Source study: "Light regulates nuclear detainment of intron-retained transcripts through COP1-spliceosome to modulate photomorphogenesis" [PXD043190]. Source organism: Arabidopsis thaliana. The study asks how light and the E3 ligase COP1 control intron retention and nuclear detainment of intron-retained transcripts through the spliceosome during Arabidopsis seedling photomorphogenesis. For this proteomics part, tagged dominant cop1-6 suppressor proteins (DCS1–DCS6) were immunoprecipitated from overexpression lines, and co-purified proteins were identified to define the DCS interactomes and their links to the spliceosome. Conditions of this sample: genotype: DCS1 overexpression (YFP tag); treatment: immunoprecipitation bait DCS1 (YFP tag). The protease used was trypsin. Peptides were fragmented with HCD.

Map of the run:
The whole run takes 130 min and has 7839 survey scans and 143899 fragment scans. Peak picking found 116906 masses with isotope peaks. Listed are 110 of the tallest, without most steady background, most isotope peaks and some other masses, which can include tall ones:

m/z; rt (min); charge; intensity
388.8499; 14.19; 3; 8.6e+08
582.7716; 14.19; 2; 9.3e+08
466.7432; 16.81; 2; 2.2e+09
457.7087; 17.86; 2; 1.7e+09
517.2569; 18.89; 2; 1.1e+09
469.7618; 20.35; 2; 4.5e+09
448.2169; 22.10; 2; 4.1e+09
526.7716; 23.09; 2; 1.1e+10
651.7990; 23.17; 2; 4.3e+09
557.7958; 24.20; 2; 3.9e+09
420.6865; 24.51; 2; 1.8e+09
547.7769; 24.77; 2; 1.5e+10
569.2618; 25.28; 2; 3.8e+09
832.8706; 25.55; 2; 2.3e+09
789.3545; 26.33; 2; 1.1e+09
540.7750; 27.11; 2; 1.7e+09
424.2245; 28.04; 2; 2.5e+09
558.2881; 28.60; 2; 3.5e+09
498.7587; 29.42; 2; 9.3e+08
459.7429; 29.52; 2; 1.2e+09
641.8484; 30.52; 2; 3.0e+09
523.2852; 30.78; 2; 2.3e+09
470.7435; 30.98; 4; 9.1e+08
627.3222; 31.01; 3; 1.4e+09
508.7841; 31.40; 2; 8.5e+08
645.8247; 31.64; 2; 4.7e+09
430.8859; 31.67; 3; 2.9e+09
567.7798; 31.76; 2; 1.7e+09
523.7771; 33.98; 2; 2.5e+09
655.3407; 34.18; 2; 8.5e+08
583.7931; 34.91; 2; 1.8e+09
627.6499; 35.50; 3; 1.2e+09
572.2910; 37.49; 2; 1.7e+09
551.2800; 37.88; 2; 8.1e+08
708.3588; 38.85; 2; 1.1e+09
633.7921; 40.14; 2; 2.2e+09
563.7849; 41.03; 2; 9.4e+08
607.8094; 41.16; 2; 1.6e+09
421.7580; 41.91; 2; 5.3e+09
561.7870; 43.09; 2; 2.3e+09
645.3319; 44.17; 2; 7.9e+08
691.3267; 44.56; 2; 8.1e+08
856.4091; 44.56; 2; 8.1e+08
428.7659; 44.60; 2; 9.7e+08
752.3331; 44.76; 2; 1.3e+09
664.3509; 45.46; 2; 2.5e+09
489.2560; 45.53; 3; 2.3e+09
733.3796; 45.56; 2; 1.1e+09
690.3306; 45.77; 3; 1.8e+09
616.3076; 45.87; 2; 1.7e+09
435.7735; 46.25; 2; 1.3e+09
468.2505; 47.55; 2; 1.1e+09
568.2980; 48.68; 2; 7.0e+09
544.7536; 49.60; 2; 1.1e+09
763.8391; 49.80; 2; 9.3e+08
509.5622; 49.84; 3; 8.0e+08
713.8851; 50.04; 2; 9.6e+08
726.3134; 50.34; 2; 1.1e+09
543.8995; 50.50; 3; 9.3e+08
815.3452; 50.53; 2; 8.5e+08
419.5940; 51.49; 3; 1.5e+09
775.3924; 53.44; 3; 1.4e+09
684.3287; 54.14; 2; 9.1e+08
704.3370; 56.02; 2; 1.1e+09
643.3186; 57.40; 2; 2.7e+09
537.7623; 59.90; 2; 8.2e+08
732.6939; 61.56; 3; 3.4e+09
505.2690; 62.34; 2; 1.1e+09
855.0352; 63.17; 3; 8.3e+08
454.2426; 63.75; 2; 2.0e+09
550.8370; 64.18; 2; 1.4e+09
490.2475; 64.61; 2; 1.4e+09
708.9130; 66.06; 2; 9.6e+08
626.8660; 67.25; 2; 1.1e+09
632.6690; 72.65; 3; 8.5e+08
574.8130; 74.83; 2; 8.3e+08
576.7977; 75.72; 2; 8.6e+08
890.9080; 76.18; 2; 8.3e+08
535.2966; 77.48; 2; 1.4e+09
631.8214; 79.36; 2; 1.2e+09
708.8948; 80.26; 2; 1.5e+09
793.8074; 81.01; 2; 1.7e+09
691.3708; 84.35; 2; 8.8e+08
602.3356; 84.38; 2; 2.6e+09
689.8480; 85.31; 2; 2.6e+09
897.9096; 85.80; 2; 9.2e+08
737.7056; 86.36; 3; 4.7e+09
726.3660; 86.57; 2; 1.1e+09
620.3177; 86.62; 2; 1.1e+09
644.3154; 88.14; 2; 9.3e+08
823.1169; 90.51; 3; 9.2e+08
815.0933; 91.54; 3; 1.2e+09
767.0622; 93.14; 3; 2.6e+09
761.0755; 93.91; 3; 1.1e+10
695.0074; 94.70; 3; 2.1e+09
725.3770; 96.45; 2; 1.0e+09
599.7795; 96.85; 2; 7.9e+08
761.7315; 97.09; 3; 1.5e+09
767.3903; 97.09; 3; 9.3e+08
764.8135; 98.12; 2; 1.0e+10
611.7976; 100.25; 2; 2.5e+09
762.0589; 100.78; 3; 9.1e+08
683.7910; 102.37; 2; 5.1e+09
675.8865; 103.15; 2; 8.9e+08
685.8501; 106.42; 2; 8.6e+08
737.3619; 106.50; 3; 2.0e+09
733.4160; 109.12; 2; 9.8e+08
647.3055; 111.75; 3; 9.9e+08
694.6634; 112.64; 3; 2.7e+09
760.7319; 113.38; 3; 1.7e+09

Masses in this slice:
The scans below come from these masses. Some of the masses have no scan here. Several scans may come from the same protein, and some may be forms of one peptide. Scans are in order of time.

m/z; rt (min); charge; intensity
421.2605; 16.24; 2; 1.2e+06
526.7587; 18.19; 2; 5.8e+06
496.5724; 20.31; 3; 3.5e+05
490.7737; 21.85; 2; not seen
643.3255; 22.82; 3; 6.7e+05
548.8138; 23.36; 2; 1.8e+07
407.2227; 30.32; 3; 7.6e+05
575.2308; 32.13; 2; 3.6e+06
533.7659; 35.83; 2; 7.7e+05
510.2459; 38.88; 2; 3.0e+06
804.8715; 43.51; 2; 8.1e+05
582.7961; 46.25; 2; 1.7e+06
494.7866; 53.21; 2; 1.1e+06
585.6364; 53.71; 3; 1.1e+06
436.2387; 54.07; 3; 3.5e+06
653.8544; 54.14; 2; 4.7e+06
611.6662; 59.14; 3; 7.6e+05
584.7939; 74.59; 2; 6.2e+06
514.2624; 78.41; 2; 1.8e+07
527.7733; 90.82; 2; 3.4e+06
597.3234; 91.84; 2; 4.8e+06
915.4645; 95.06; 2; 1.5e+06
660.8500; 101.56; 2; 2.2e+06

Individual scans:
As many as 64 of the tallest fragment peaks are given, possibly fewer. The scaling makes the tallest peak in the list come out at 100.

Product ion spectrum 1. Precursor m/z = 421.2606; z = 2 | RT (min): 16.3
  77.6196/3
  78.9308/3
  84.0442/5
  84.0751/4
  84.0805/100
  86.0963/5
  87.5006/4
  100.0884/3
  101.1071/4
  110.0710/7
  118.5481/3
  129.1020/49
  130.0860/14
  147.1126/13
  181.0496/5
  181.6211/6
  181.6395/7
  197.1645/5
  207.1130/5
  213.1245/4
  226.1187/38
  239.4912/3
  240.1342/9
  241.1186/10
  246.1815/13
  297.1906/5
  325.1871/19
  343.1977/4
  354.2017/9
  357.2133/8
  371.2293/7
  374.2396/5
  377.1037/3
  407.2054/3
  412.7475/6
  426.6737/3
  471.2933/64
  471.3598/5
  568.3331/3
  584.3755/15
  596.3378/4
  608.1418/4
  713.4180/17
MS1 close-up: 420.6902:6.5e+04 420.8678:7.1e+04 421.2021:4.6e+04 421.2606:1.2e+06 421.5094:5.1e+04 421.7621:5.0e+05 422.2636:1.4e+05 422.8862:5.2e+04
Proposed sequence: KEIPQVK
How sure: 99%
Fragment ions:
147.1126 y1
246.1815 y2
374.2396 y3
471.2933 y4
584.3755 y5
713.4180 y6
357.2133 y6++
371.2293 b3
596.3378 b5
129.1020 y1-H2O
130.0860 y1-NH3
240.1342 b2-H2O
241.1186 b2-NH3
354.2017 b3-NH3
101.1071 a1
412.7475 precursor-NH3++
325.1871 internal-PQV
84.0442 imm(E-H2O)
84.0805 imm(K-NH3)
86.0963 imm(L/I)

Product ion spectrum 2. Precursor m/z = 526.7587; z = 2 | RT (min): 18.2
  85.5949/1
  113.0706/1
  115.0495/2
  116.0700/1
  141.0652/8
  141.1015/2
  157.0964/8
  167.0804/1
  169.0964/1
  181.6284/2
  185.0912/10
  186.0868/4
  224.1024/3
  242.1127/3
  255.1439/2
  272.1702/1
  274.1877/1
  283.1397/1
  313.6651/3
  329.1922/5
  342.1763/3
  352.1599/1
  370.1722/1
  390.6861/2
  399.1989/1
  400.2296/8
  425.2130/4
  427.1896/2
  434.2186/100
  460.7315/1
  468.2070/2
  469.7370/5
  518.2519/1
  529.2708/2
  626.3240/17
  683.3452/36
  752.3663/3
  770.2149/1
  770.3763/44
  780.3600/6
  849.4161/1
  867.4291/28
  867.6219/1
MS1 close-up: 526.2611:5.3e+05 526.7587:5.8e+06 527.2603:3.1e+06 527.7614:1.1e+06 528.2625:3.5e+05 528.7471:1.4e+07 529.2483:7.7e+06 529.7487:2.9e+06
Proposed sequence: GGAPSGPEAGPR
How sure: 99%
Fragment ions:
272.1702 y2
329.1922 y3
400.2296 y4
529.2708 y5
626.3240 y6
313.6651 y6++
683.3452 y7
342.1763 y7++
770.3763 y8
867.4291 y9
434.2186 y9++
469.7370 y10++
115.0495 b2
186.0868 b3
283.1397 b4
370.1722 b5
427.1896 b6
255.1439 y2-NH3
752.3663 y8-H2O
849.4161 y9-H2O
425.2130 y9-H2O++
460.7315 y10-H2O++
352.1599 b5-H2O
399.1989 a6
141.1015 internal-AP-CO
157.0964 internal-PS-CO
167.0804 internal-PS-H2O
169.0964 internal-AP
185.0912 internal-PS
224.1024 internal-PSG-H2O
242.1127 internal-PSG
468.2070 internal-PSGPE

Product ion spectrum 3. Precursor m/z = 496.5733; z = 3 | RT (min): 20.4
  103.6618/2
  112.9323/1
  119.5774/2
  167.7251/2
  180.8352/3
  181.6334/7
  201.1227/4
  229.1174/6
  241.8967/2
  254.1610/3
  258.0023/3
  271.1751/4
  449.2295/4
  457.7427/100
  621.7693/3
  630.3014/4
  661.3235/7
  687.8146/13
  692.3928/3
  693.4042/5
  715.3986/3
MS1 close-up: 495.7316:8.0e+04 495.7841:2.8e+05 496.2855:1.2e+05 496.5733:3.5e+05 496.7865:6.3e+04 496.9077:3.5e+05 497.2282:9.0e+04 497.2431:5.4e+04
Proposed sequence: IDETDPRPSSSAGR
How sure: 90%
Fragment ions:
661.3235 y7
457.7427 y9++
630.3014 y12++
687.8146 y13++
229.1174 b2
449.2295 y9-NH3++
201.1227 a2
254.1610 internal-PR

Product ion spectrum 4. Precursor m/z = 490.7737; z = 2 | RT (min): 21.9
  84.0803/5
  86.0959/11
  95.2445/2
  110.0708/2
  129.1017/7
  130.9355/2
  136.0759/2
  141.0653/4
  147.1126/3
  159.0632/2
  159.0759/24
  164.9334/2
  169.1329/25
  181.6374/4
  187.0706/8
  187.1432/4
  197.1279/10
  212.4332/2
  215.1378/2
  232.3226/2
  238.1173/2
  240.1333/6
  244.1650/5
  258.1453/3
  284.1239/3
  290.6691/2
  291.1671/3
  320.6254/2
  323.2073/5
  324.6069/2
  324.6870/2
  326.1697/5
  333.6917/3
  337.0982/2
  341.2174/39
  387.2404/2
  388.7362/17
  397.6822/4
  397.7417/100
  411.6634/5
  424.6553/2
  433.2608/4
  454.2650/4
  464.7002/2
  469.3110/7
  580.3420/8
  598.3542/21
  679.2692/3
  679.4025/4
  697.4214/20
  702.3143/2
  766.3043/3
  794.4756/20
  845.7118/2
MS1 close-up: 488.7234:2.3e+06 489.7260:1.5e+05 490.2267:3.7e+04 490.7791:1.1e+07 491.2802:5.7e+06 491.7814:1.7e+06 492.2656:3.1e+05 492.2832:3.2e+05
Proposed sequence: DAPVEKPPK
How sure: 99%
Fragment ions:
147.1126 y1
244.1650 y2
341.2174 y3
469.3110 y4
598.3542 y5
697.4214 y6
794.4756 y7
397.7417 y7++
433.2608 y8++
187.0706 b2
284.1239 b3
129.1017 y1-H2O
323.2073 y3-H2O
580.3420 y5-H2O
291.1671 y5-NH3++
388.7362 y7-H2O++
159.0759 a2
169.1329 internal-PV-CO
197.1279 internal-PV
240.1333 internal-EK-H2O
258.1453 internal-EK
326.1697 internal-PVE
454.2650 internal-PVEK
84.0803 imm(K-NH3)

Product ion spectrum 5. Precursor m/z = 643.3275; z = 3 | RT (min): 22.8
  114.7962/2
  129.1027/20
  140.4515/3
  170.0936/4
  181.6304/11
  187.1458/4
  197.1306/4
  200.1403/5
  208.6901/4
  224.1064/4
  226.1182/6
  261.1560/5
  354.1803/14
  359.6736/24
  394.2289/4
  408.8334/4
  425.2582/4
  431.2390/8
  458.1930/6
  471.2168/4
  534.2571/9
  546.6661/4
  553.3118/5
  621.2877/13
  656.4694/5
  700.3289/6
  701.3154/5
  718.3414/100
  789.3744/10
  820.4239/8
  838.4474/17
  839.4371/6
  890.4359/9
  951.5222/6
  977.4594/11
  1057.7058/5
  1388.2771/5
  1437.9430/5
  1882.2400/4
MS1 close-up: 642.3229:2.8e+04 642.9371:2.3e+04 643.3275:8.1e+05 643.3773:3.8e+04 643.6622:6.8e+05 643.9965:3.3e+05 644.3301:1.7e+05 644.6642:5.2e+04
Proposed sequence: AKPQQPSTLSTAPSGSENK
How sure: 99%
Fragment ions:
261.1560 y2
534.2571 y5
621.2877 y6
718.3414 y7
359.6736 y7++
789.3744 y8
890.4359 y9
977.4594 y10
200.1403 b2
425.2582 b4
553.3118 b5
838.4474 b8
951.5222 b9
129.1027 y1-H2O
700.3289 y7-H2O
701.3154 y7-NH3
226.1182 internal-PQ
354.1803 internal-PQQ
458.1930 internal-PSGSE

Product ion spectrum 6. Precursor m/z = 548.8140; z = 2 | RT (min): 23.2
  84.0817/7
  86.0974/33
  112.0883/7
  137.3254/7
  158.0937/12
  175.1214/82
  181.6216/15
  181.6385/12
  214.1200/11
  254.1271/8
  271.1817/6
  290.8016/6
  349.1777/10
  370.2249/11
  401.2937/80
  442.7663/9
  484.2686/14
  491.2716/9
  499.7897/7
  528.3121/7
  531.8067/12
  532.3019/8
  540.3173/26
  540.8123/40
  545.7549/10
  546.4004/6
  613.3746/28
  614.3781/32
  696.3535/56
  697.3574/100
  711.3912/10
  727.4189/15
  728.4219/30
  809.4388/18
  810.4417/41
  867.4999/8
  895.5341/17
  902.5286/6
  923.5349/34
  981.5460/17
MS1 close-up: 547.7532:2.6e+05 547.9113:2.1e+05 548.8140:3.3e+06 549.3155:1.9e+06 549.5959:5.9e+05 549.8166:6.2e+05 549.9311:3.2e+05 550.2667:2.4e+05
Proposed sequence: VNRNPDLIR
How sure: 99%
Fragment ions:
175.1214 y1
401.2937 y3
613.3746 y5
727.4189 y6
214.1200 b2
370.2249 b3
484.2686 b4
696.3535 b6
809.4388 b7
158.0937 y1-NH3
271.1817 y2-NH3
86.0974 imm(L/I)
112.0883 imm(R-NH3)

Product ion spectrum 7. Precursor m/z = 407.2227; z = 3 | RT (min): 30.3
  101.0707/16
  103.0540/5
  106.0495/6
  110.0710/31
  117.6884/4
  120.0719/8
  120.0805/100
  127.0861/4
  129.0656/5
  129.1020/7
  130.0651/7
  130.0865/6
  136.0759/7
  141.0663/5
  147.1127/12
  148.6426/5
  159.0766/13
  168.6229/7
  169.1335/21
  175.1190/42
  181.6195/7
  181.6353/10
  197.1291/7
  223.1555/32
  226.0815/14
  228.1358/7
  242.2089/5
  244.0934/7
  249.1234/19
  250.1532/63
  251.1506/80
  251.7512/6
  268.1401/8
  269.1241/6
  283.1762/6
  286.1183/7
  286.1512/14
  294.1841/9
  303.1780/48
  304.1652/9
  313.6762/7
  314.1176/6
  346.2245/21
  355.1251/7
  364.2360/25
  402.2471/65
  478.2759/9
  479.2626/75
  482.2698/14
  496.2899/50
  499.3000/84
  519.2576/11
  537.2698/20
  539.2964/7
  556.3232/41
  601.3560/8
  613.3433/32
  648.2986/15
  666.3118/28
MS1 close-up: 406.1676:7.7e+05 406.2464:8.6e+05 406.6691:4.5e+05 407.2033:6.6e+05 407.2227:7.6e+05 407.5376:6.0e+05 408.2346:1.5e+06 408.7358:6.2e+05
Proposed sequence: HLLDQGGPVQR
How sure: 99%
Fragment ions:
175.1190 y1
303.1780 y2
402.2471 y3
499.3000 y4
250.1532 y4++
556.3232 y5
613.3433 y6
251.1506 b2
364.2360 b3
479.2626 b4
304.1652 b5++
286.1512 y2-NH3
482.2698 y4-NH3
539.2964 y5-NH3
346.2245 b3-H2O
223.1555 a2
169.1335 internal-PV-CO
197.1291 internal-PV
228.1358 internal-VQ
244.0934 internal-DQ
101.0707 imm(Q)
110.0710 imm(H)

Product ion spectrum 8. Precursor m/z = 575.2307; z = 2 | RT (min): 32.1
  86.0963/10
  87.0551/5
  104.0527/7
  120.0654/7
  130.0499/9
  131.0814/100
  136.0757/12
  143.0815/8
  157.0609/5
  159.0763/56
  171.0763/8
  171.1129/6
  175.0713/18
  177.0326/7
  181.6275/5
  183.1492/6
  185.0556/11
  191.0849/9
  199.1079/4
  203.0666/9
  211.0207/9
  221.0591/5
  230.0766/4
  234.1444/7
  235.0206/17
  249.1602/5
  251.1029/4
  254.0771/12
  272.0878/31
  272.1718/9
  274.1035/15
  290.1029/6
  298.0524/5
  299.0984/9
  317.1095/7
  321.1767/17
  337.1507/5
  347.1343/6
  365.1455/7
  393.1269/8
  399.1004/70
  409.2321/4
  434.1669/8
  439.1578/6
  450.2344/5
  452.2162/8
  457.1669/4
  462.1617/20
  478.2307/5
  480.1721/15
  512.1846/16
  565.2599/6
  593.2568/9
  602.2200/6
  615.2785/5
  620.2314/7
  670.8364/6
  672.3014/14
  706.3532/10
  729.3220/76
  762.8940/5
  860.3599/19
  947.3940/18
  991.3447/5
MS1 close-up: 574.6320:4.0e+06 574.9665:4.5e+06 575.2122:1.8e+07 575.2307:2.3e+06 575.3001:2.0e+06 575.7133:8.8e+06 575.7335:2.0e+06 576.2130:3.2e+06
Proposed sequence: DSSMGGYMSSK
How sure: 99%
Fragment ions:
234.1444 y2
321.1767 y3
452.2162 y4
615.2785 y5
672.3014 y6
729.3220 y7
860.3599 y8
947.3940 y9
203.0666 b2
185.0556 b2-H2O
272.0878 b3-H2O
175.0713 a2
104.0527 imm(M)
136.0757 imm(Y)

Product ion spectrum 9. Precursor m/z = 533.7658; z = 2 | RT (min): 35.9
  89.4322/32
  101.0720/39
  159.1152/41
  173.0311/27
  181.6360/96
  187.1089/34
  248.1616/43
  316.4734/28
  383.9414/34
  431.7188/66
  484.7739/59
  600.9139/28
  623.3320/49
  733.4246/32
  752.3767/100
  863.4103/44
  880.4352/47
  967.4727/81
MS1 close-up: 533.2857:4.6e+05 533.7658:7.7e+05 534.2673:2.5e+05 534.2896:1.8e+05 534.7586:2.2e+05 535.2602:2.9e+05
Proposed sequence: VSQEMMITK
How sure: 99%
Fragment ions:
248.1616 y2
623.3320 y5
752.3767 y6
880.4352 y7
967.4727 y8
187.1089 b2
863.4103 y7-NH3
431.7188 y7-H2O++
159.1152 a2
101.0720 imm(Q)

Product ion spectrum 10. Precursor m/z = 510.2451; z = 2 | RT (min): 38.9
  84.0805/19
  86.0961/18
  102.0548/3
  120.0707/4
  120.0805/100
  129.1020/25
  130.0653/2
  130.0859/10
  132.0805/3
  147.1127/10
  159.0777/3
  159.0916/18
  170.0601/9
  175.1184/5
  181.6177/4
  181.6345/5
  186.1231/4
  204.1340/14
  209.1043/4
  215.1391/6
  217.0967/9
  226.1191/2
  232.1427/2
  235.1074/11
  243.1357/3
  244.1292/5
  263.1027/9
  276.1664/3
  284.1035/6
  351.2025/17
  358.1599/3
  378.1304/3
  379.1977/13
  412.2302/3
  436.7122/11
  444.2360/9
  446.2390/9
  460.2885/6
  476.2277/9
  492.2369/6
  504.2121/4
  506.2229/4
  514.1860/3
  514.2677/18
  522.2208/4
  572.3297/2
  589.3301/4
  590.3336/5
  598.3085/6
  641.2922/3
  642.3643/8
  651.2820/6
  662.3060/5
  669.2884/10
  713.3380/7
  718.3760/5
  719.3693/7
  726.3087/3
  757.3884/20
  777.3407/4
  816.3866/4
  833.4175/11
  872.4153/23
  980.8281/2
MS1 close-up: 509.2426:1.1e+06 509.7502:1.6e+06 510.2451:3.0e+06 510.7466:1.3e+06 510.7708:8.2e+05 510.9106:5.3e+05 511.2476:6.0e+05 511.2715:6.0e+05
Proposed sequence: FDDKYFGK
How sure: 99%
Fragment ions:
147.1127 y1
204.1340 y2
351.2025 y3
514.2677 y4
642.3643 y5
757.3884 y6
379.1977 y6++
872.4153 y7
436.7122 y7++
263.1027 b2
378.1304 b3
506.2229 b4
669.2884 b5
129.1020 y1-H2O
130.0859 y1-NH3
186.1231 y2-H2O
651.2820 b5-H2O
235.1074 a2
641.2922 a5
244.1292 internal-DK
522.2208 internal-DDKY
84.0805 imm(K-NH3)
120.0805 imm(F)

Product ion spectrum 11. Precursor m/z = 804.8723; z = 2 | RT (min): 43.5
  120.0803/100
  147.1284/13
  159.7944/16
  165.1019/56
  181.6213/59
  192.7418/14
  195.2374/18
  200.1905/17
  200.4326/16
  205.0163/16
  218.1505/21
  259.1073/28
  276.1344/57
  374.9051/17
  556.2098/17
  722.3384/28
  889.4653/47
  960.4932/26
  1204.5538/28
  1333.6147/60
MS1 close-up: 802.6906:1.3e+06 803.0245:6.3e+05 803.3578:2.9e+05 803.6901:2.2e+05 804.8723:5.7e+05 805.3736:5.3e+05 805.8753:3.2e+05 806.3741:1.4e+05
Proposed sequence: FQEDEANETEVVAK
How sure: 90%
Fragment ions:
218.1505 y2
889.4653 y8
960.4932 y9
1333.6147 y12
276.1344 b2
722.3384 y13-H2O++
259.1073 b2-NH3
120.0803 imm(F)

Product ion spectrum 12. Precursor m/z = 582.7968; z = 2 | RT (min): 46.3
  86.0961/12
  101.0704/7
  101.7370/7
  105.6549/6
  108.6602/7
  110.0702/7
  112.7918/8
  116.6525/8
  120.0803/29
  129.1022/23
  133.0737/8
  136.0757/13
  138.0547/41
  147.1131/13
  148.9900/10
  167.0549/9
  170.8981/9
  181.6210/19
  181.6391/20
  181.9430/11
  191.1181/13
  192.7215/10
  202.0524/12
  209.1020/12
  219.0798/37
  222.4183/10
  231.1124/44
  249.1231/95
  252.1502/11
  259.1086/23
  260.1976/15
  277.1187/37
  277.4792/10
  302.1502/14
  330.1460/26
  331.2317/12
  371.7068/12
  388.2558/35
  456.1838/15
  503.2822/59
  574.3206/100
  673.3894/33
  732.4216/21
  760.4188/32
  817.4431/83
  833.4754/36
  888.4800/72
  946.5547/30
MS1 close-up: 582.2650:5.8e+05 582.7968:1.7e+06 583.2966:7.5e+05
Proposed sequence: EFAGSVAN[Deamidated]GALK
How sure: 99%
Fragment ions:
147.1131 y1
260.1976 y2
331.2317 y3
388.2558 y4
503.2822 y5
574.3206 y6
673.3894 y7
760.4188 y8
817.4431 y9
888.4800 y10
277.1187 b2
129.1022 y1-H2O
371.7068 y8-H2O++
259.1086 b2-H2O
330.1460 b3-H2O
249.1231 a2
86.0961 imm(L/I)
120.0803 imm(F)

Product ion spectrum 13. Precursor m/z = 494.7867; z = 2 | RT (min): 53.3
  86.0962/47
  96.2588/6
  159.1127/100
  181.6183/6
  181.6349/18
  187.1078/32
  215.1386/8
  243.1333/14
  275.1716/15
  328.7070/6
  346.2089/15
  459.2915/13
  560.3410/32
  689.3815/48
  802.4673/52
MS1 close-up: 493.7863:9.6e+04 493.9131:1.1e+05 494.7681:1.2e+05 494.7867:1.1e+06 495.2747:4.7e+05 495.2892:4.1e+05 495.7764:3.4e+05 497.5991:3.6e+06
Proposed sequence: SVIETIAGAK
How sure: 99%
Fragment ions:
275.1716 y3
346.2089 y4
459.2915 y5
560.3410 y6
689.3815 y7
802.4673 y8
187.1078 b2
159.1127 a2
215.1386 internal-TI
243.1333 internal-IE
86.0962 imm(L/I)

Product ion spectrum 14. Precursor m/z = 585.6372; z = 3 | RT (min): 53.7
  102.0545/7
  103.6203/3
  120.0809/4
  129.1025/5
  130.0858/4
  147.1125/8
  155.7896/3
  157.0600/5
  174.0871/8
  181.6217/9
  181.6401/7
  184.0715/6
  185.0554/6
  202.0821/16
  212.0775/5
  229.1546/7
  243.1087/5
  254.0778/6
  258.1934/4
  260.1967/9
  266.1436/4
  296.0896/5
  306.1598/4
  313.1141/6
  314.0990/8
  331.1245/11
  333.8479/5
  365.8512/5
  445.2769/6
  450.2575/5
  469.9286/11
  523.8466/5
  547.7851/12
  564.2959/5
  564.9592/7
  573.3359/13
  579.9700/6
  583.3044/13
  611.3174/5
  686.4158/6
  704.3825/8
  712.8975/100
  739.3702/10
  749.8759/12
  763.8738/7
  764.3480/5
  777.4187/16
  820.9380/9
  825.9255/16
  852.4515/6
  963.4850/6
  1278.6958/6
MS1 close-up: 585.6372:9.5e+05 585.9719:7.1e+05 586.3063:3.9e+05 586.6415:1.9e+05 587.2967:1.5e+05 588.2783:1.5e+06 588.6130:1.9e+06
Proposed sequence: NSEPIREDQIQNAIK
How sure: 99%
Fragment ions:
147.1125 y1
260.1967 y2
445.2769 y4
573.3359 y5
686.4158 y6
712.8975 y12++
777.4187 y13++
820.9380 y14++
202.0821 b2
331.1245 b3
129.1025 y1-H2O
130.0858 y1-NH3
704.3825 y12-NH3++
184.0715 b2-H2O
185.0554 b2-NH3
313.1141 b3-H2O
314.0990 b3-NH3
174.0871 a2
243.1087 internal-QN
611.3174 internal-PIRED
739.3702 internal-PIREDQ
102.0545 imm(E)

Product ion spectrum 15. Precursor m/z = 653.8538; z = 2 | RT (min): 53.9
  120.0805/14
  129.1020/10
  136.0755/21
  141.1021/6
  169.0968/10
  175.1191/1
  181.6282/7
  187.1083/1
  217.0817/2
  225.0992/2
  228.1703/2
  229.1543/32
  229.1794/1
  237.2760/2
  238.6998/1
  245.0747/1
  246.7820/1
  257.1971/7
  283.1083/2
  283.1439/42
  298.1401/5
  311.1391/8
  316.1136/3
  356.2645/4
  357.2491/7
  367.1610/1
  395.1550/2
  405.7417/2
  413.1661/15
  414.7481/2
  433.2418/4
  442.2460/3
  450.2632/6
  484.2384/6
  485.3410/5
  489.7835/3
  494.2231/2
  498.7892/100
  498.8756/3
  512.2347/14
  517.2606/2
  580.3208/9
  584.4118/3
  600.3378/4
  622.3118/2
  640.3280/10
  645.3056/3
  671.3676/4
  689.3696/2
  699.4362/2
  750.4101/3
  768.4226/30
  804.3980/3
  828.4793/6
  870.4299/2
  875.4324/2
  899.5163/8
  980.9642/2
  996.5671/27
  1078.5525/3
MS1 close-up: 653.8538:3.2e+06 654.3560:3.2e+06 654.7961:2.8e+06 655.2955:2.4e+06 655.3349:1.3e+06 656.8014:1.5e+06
Proposed sequence: FYPAEDVKKPL
How sure: 99%
Fragment ions:
229.1543 y2
357.2491 y3
485.3410 y4
584.4118 y5
699.4362 y6
828.4793 y7
414.7481 y7++
899.5163 y8
450.2632 y8++
996.5671 y9
498.7892 y9++
580.3208 y10++
311.1391 b2
1078.5525 b9
405.7417 y7-H2O++
489.7835 y9-H2O++
283.1439 a2
141.1021 internal-PA-CO
169.0968 internal-PA
217.0817 internal-ED-CO
228.1703 internal-VK
245.0747 internal-ED
257.1971 internal-KK
298.1401 internal-PAE
316.1136 internal-AED
356.2645 internal-VKK
413.1661 internal-PAED
512.2347 internal-PAEDV
640.3280 internal-PAEDVK
120.0805 imm(F)
136.0755 imm(Y)

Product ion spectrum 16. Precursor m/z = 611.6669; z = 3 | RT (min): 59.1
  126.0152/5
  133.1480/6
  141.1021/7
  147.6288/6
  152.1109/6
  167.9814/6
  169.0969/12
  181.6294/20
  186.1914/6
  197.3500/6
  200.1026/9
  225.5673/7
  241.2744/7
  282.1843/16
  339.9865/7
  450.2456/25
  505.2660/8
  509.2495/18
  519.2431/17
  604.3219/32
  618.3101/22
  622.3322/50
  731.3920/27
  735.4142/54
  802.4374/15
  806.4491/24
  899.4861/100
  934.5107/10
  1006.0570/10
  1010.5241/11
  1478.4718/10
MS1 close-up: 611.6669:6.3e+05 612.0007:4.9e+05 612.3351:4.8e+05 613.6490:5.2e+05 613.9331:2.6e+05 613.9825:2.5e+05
Proposed sequence: VHNASLIAQPALVENEK
How sure: 99%
Fragment ions:
519.2431 y4
618.3101 y5
731.3920 y6
802.4374 y7
899.4861 y8
450.2456 y8++
509.2495 b5
622.3322 b6
735.4142 b7
806.4491 b8
934.5107 b9
1010.5241 y9-NH3
505.2660 y9-H2O++
604.3219 b6-H2O
141.1021 internal-PA-CO
169.0969 internal-PA
200.1026 internal-AQ

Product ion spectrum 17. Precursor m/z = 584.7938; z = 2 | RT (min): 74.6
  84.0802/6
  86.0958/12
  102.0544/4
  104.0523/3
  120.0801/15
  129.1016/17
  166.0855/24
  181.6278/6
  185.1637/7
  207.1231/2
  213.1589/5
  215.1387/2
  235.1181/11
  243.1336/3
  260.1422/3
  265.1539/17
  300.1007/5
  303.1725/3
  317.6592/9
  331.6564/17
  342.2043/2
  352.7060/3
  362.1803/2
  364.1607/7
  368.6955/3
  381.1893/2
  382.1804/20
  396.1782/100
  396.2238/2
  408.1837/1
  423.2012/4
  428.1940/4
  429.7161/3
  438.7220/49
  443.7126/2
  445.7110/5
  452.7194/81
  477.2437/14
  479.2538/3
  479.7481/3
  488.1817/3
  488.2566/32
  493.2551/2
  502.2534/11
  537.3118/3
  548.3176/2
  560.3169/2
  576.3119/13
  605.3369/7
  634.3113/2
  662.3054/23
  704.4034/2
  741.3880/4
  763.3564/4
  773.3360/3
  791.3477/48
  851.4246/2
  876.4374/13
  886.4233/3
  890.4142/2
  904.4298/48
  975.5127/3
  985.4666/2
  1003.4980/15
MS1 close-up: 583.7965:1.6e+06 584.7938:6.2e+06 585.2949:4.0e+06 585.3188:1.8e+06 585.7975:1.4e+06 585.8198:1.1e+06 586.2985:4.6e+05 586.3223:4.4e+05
Proposed sequence: [Gln->pyro-Glu]-QGMKPHELVF
How sure: 99%
Fragment ions:
166.0855 y1
265.1539 y2
741.3880 y6
300.1007 b3
428.1940 b4
662.3054 b6
331.6564 b6++
791.3477 b7
396.1782 b7++
904.4298 b8
452.7194 b8++
1003.4980 b9
502.2534 b9++
773.3360 b7-H2O
886.4233 b8-H2O
443.7126 b8-H2O++
634.3113 a6
763.3564 a7
876.4374 a8
185.1637 internal-LV-CO
207.1231 internal-PH-CO
213.1589 internal-LV
215.1387 internal-EL-CO
235.1181 internal-PH
243.1336 internal-EL
260.1422 internal-MK
364.1607 internal-PHE
477.2437 internal-PHEL
576.3119 internal-PHELV
84.0802 imm(K-NH3)
86.0958 imm(L/I)
102.0544 imm(E)
104.0523 imm(M)
120.0801 imm(F)

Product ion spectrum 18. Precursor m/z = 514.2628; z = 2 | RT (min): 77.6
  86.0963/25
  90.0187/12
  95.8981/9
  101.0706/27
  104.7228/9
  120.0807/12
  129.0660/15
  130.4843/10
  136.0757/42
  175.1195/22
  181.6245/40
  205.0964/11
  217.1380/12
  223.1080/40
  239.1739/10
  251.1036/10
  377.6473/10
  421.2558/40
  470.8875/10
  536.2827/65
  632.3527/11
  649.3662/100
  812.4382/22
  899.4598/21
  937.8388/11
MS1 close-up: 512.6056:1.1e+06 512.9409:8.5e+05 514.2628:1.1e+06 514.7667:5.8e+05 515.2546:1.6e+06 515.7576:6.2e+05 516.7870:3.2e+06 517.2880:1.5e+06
Proposed sequence: GASYLDFVR
How sure: 99%
Fragment ions:
175.1195 y1
421.2558 y3
536.2827 y4
649.3662 y5
812.4382 y6
899.4598 y7
129.0660 b2
101.0706 a2
223.1080 internal-SY-CO
251.1036 internal-SY
86.0963 imm(L/I)
120.0807 imm(F)
136.0757 imm(Y)

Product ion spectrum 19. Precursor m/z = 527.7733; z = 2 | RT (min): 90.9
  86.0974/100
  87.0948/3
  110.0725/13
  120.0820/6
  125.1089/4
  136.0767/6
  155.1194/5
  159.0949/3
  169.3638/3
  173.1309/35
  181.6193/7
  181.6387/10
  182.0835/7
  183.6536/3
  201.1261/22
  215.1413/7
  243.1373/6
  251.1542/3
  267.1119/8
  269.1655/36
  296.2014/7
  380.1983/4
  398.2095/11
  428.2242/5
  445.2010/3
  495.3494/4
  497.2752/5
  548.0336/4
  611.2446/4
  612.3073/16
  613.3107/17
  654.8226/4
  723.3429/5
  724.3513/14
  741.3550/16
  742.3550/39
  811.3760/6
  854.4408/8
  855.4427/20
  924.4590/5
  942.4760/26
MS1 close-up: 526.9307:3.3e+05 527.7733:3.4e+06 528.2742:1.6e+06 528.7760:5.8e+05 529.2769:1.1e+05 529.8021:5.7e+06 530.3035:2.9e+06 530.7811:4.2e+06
Proposed sequence: LSIEDVEHL
How sure: 99%
Fragment ions:
269.1655 y2
398.2095 y3
497.2752 y4
612.3073 y5
741.3550 y6
854.4408 y7
201.1261 b2
251.1542 y2-H2O
380.1983 y3-H2O
723.3429 y6-H2O
296.2014 b3-H2O
173.1309 a2
215.1413 internal-IE-CO
243.1373 internal-IE
267.1119 internal-EH
445.2010 internal-SIED
86.0974 imm(L/I)
110.0725 imm(H)

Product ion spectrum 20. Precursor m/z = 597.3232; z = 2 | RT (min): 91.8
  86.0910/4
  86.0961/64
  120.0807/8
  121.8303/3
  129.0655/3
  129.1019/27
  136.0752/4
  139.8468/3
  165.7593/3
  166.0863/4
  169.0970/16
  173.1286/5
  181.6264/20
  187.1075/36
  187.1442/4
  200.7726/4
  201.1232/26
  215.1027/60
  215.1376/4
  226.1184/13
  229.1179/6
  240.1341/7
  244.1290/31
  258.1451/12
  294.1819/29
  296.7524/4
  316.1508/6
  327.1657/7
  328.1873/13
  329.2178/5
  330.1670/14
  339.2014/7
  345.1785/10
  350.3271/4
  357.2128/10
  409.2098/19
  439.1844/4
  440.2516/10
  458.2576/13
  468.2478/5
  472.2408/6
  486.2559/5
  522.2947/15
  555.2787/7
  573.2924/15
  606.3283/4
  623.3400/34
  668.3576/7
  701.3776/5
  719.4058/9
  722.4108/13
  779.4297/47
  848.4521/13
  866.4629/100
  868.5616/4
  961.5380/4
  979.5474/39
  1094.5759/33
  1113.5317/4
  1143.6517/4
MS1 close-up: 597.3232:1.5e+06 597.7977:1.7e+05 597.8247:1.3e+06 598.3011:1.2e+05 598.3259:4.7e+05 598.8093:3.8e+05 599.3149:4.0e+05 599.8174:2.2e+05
Proposed sequence: VDISGVTLDKF
How sure: 99%
Fragment ions:
166.0863 y1
294.1819 y2
409.2098 y3
522.2947 y4
623.3400 y5
722.4108 y6
779.4297 y7
866.4629 y8
979.5474 y9
1094.5759 y10
215.1027 b2
328.1873 b3
472.2408 b5
848.4521 y8-H2O
961.5380 y9-H2O
187.1075 a2
173.1286 internal-IS-CO
187.1442 internal-TL-CO
201.1232 internal-IS
215.1376 internal-TL
229.1179 internal-DI
240.1341 internal-ISG-H2O
244.1290 internal-DK
258.1451 internal-ISG
316.1508 internal-DIS
330.1670 internal-TLD
345.1785 internal-SGVT
357.2128 internal-LDK
86.0961 imm(L/I)
120.0807 imm(F)

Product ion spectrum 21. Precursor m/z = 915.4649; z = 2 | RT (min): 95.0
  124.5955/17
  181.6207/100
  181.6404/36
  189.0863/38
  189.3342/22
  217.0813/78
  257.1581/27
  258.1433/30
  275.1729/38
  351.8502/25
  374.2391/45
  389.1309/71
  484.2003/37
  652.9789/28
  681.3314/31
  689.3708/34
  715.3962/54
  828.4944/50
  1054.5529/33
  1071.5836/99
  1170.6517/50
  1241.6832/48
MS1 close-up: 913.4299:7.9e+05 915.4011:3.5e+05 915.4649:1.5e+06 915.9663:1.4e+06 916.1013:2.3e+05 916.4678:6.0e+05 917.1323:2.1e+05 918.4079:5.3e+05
Proposed sequence: SEGDLSAVNELNNLVQK
How sure: 99%
Fragment ions:
275.1729 y2
374.2391 y3
828.4944 y7
1071.5836 y9
1170.6517 y10
1241.6832 y11
217.0813 b2
389.1309 b4
258.1433 y2-NH3
1054.5529 y9-NH3
484.2003 b5-H2O
189.0863 a2

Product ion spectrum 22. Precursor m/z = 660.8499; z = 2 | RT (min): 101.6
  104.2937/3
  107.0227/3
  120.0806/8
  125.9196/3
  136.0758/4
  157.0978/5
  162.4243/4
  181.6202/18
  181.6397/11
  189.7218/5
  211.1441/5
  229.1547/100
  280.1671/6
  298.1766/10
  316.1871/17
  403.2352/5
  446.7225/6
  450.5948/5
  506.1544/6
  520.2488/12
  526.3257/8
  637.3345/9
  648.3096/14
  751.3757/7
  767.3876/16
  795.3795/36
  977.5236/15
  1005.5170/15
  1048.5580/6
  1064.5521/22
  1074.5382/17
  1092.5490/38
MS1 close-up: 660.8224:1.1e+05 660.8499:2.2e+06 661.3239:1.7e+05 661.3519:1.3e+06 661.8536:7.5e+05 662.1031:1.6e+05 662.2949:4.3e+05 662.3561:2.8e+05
Proposed sequence: TRFDQFPLSPL
How sure: 99%
Fragment ions:
229.1547 y2
316.1871 y3
526.3257 y5
520.2488 b4
648.3096 b5
795.3795 b6
446.7225 b7++
1005.5170 b8
1092.5490 b9
211.1441 y2-H2O
298.1766 y3-H2O
1074.5382 b9-H2O
767.3876 a6
977.5236 a8
1064.5521 a9
120.0806 imm(F)

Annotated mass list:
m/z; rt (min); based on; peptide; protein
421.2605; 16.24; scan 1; KEIPQVK; RPL6C
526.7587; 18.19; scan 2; GGAPSGPEAGPR; NCL
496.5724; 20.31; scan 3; IDETDPRPSSSAGR; At3g01660 (Q9SS89)
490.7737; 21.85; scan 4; DAPVEKPPK; RPL6C (or a close relative)
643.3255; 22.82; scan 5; AKPQQPSTLSTAPSGSENK; Uncharacterized protein (A0A654EVN8)
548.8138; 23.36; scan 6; VNRNPDLIR; RPL6C (or a close relative)
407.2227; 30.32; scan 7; HLLDQGGPVQR; BIG
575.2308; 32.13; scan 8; DSSMGGYMSSK; HSP90-3
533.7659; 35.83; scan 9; VSQEMMITK; PEX14
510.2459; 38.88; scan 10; FDDKYFGK; RPL6C (or a close relative)
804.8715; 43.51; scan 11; FQEDEANETEVVAK; B'GAMMA
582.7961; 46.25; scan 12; EFAGSVAN[Deamidated]GALK; Uncharacterized protein (A0A654EVN8)
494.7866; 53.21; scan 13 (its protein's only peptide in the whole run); SVIETIAGAK; NIH (rests on one peptide)
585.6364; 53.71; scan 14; NSEPIREDQIQNAIK; PEX14
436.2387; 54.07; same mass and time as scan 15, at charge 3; FYPAEDVKKPL; RPL6C (or a close relative)
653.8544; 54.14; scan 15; FYPAEDVKKPL; RPL6C (or a close relative)
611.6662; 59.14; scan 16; VHNASLIAQPALVENEK; RPN9A
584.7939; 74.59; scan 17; [Gln->pyro-Glu]-QGMKPHELVF; RPL6C (or a close relative)
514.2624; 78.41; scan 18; GASYLDFVR; BIG
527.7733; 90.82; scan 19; LSIEDVEHL; RPN9A (or a close relative)
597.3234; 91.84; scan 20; VDISGVTLDKF; RPL6C (or a close relative)
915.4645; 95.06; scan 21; SEGDLSAVNELNNLVQK; BIG
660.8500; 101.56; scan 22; TRFDQFPLSPL; RH26 (or a close relative)

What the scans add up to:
- Scans 1, 4, 6, 10, 15, 17 and 20: 7 peptides of Large ribosomal subunit protein eL6x (RPL6C, Q9C9C5). These scans cover residues 10-18, 55-74, 146-163, 185-191 and 224-233 of its 233 residues. 6 of the peptides could also come from a close relative.
- Scans 5 and 12: 2 peptides of Uncharacterized protein (At1g80030, A0A654EVN8). These scans cover residues 442-460 and 483-494 of its 500 residues.
- Scans 7, 18 and 21: 3 peptides of Auxin transport protein BIG (BIG, Q9SRU2). These scans cover residues 3722-3738, 3877-3885 and 4867-4877 of its 5098 residues.
- Scans 9 and 14: 2 peptides of Peroxisomal membrane protein PEX14 (PEX14, Q9FXT6). These scans cover residues 49-63 and 227-235 of its 507 residues.
- Scans 16 and 19: 2 peptides of 26S proteasome non-ATPase regulatory subunit 13 homolog A (RPN9A, Q8RWF0). These scans cover residues 259-275 and 311-319 of its 386 residues. 1 of the peptides could also come from a close relative.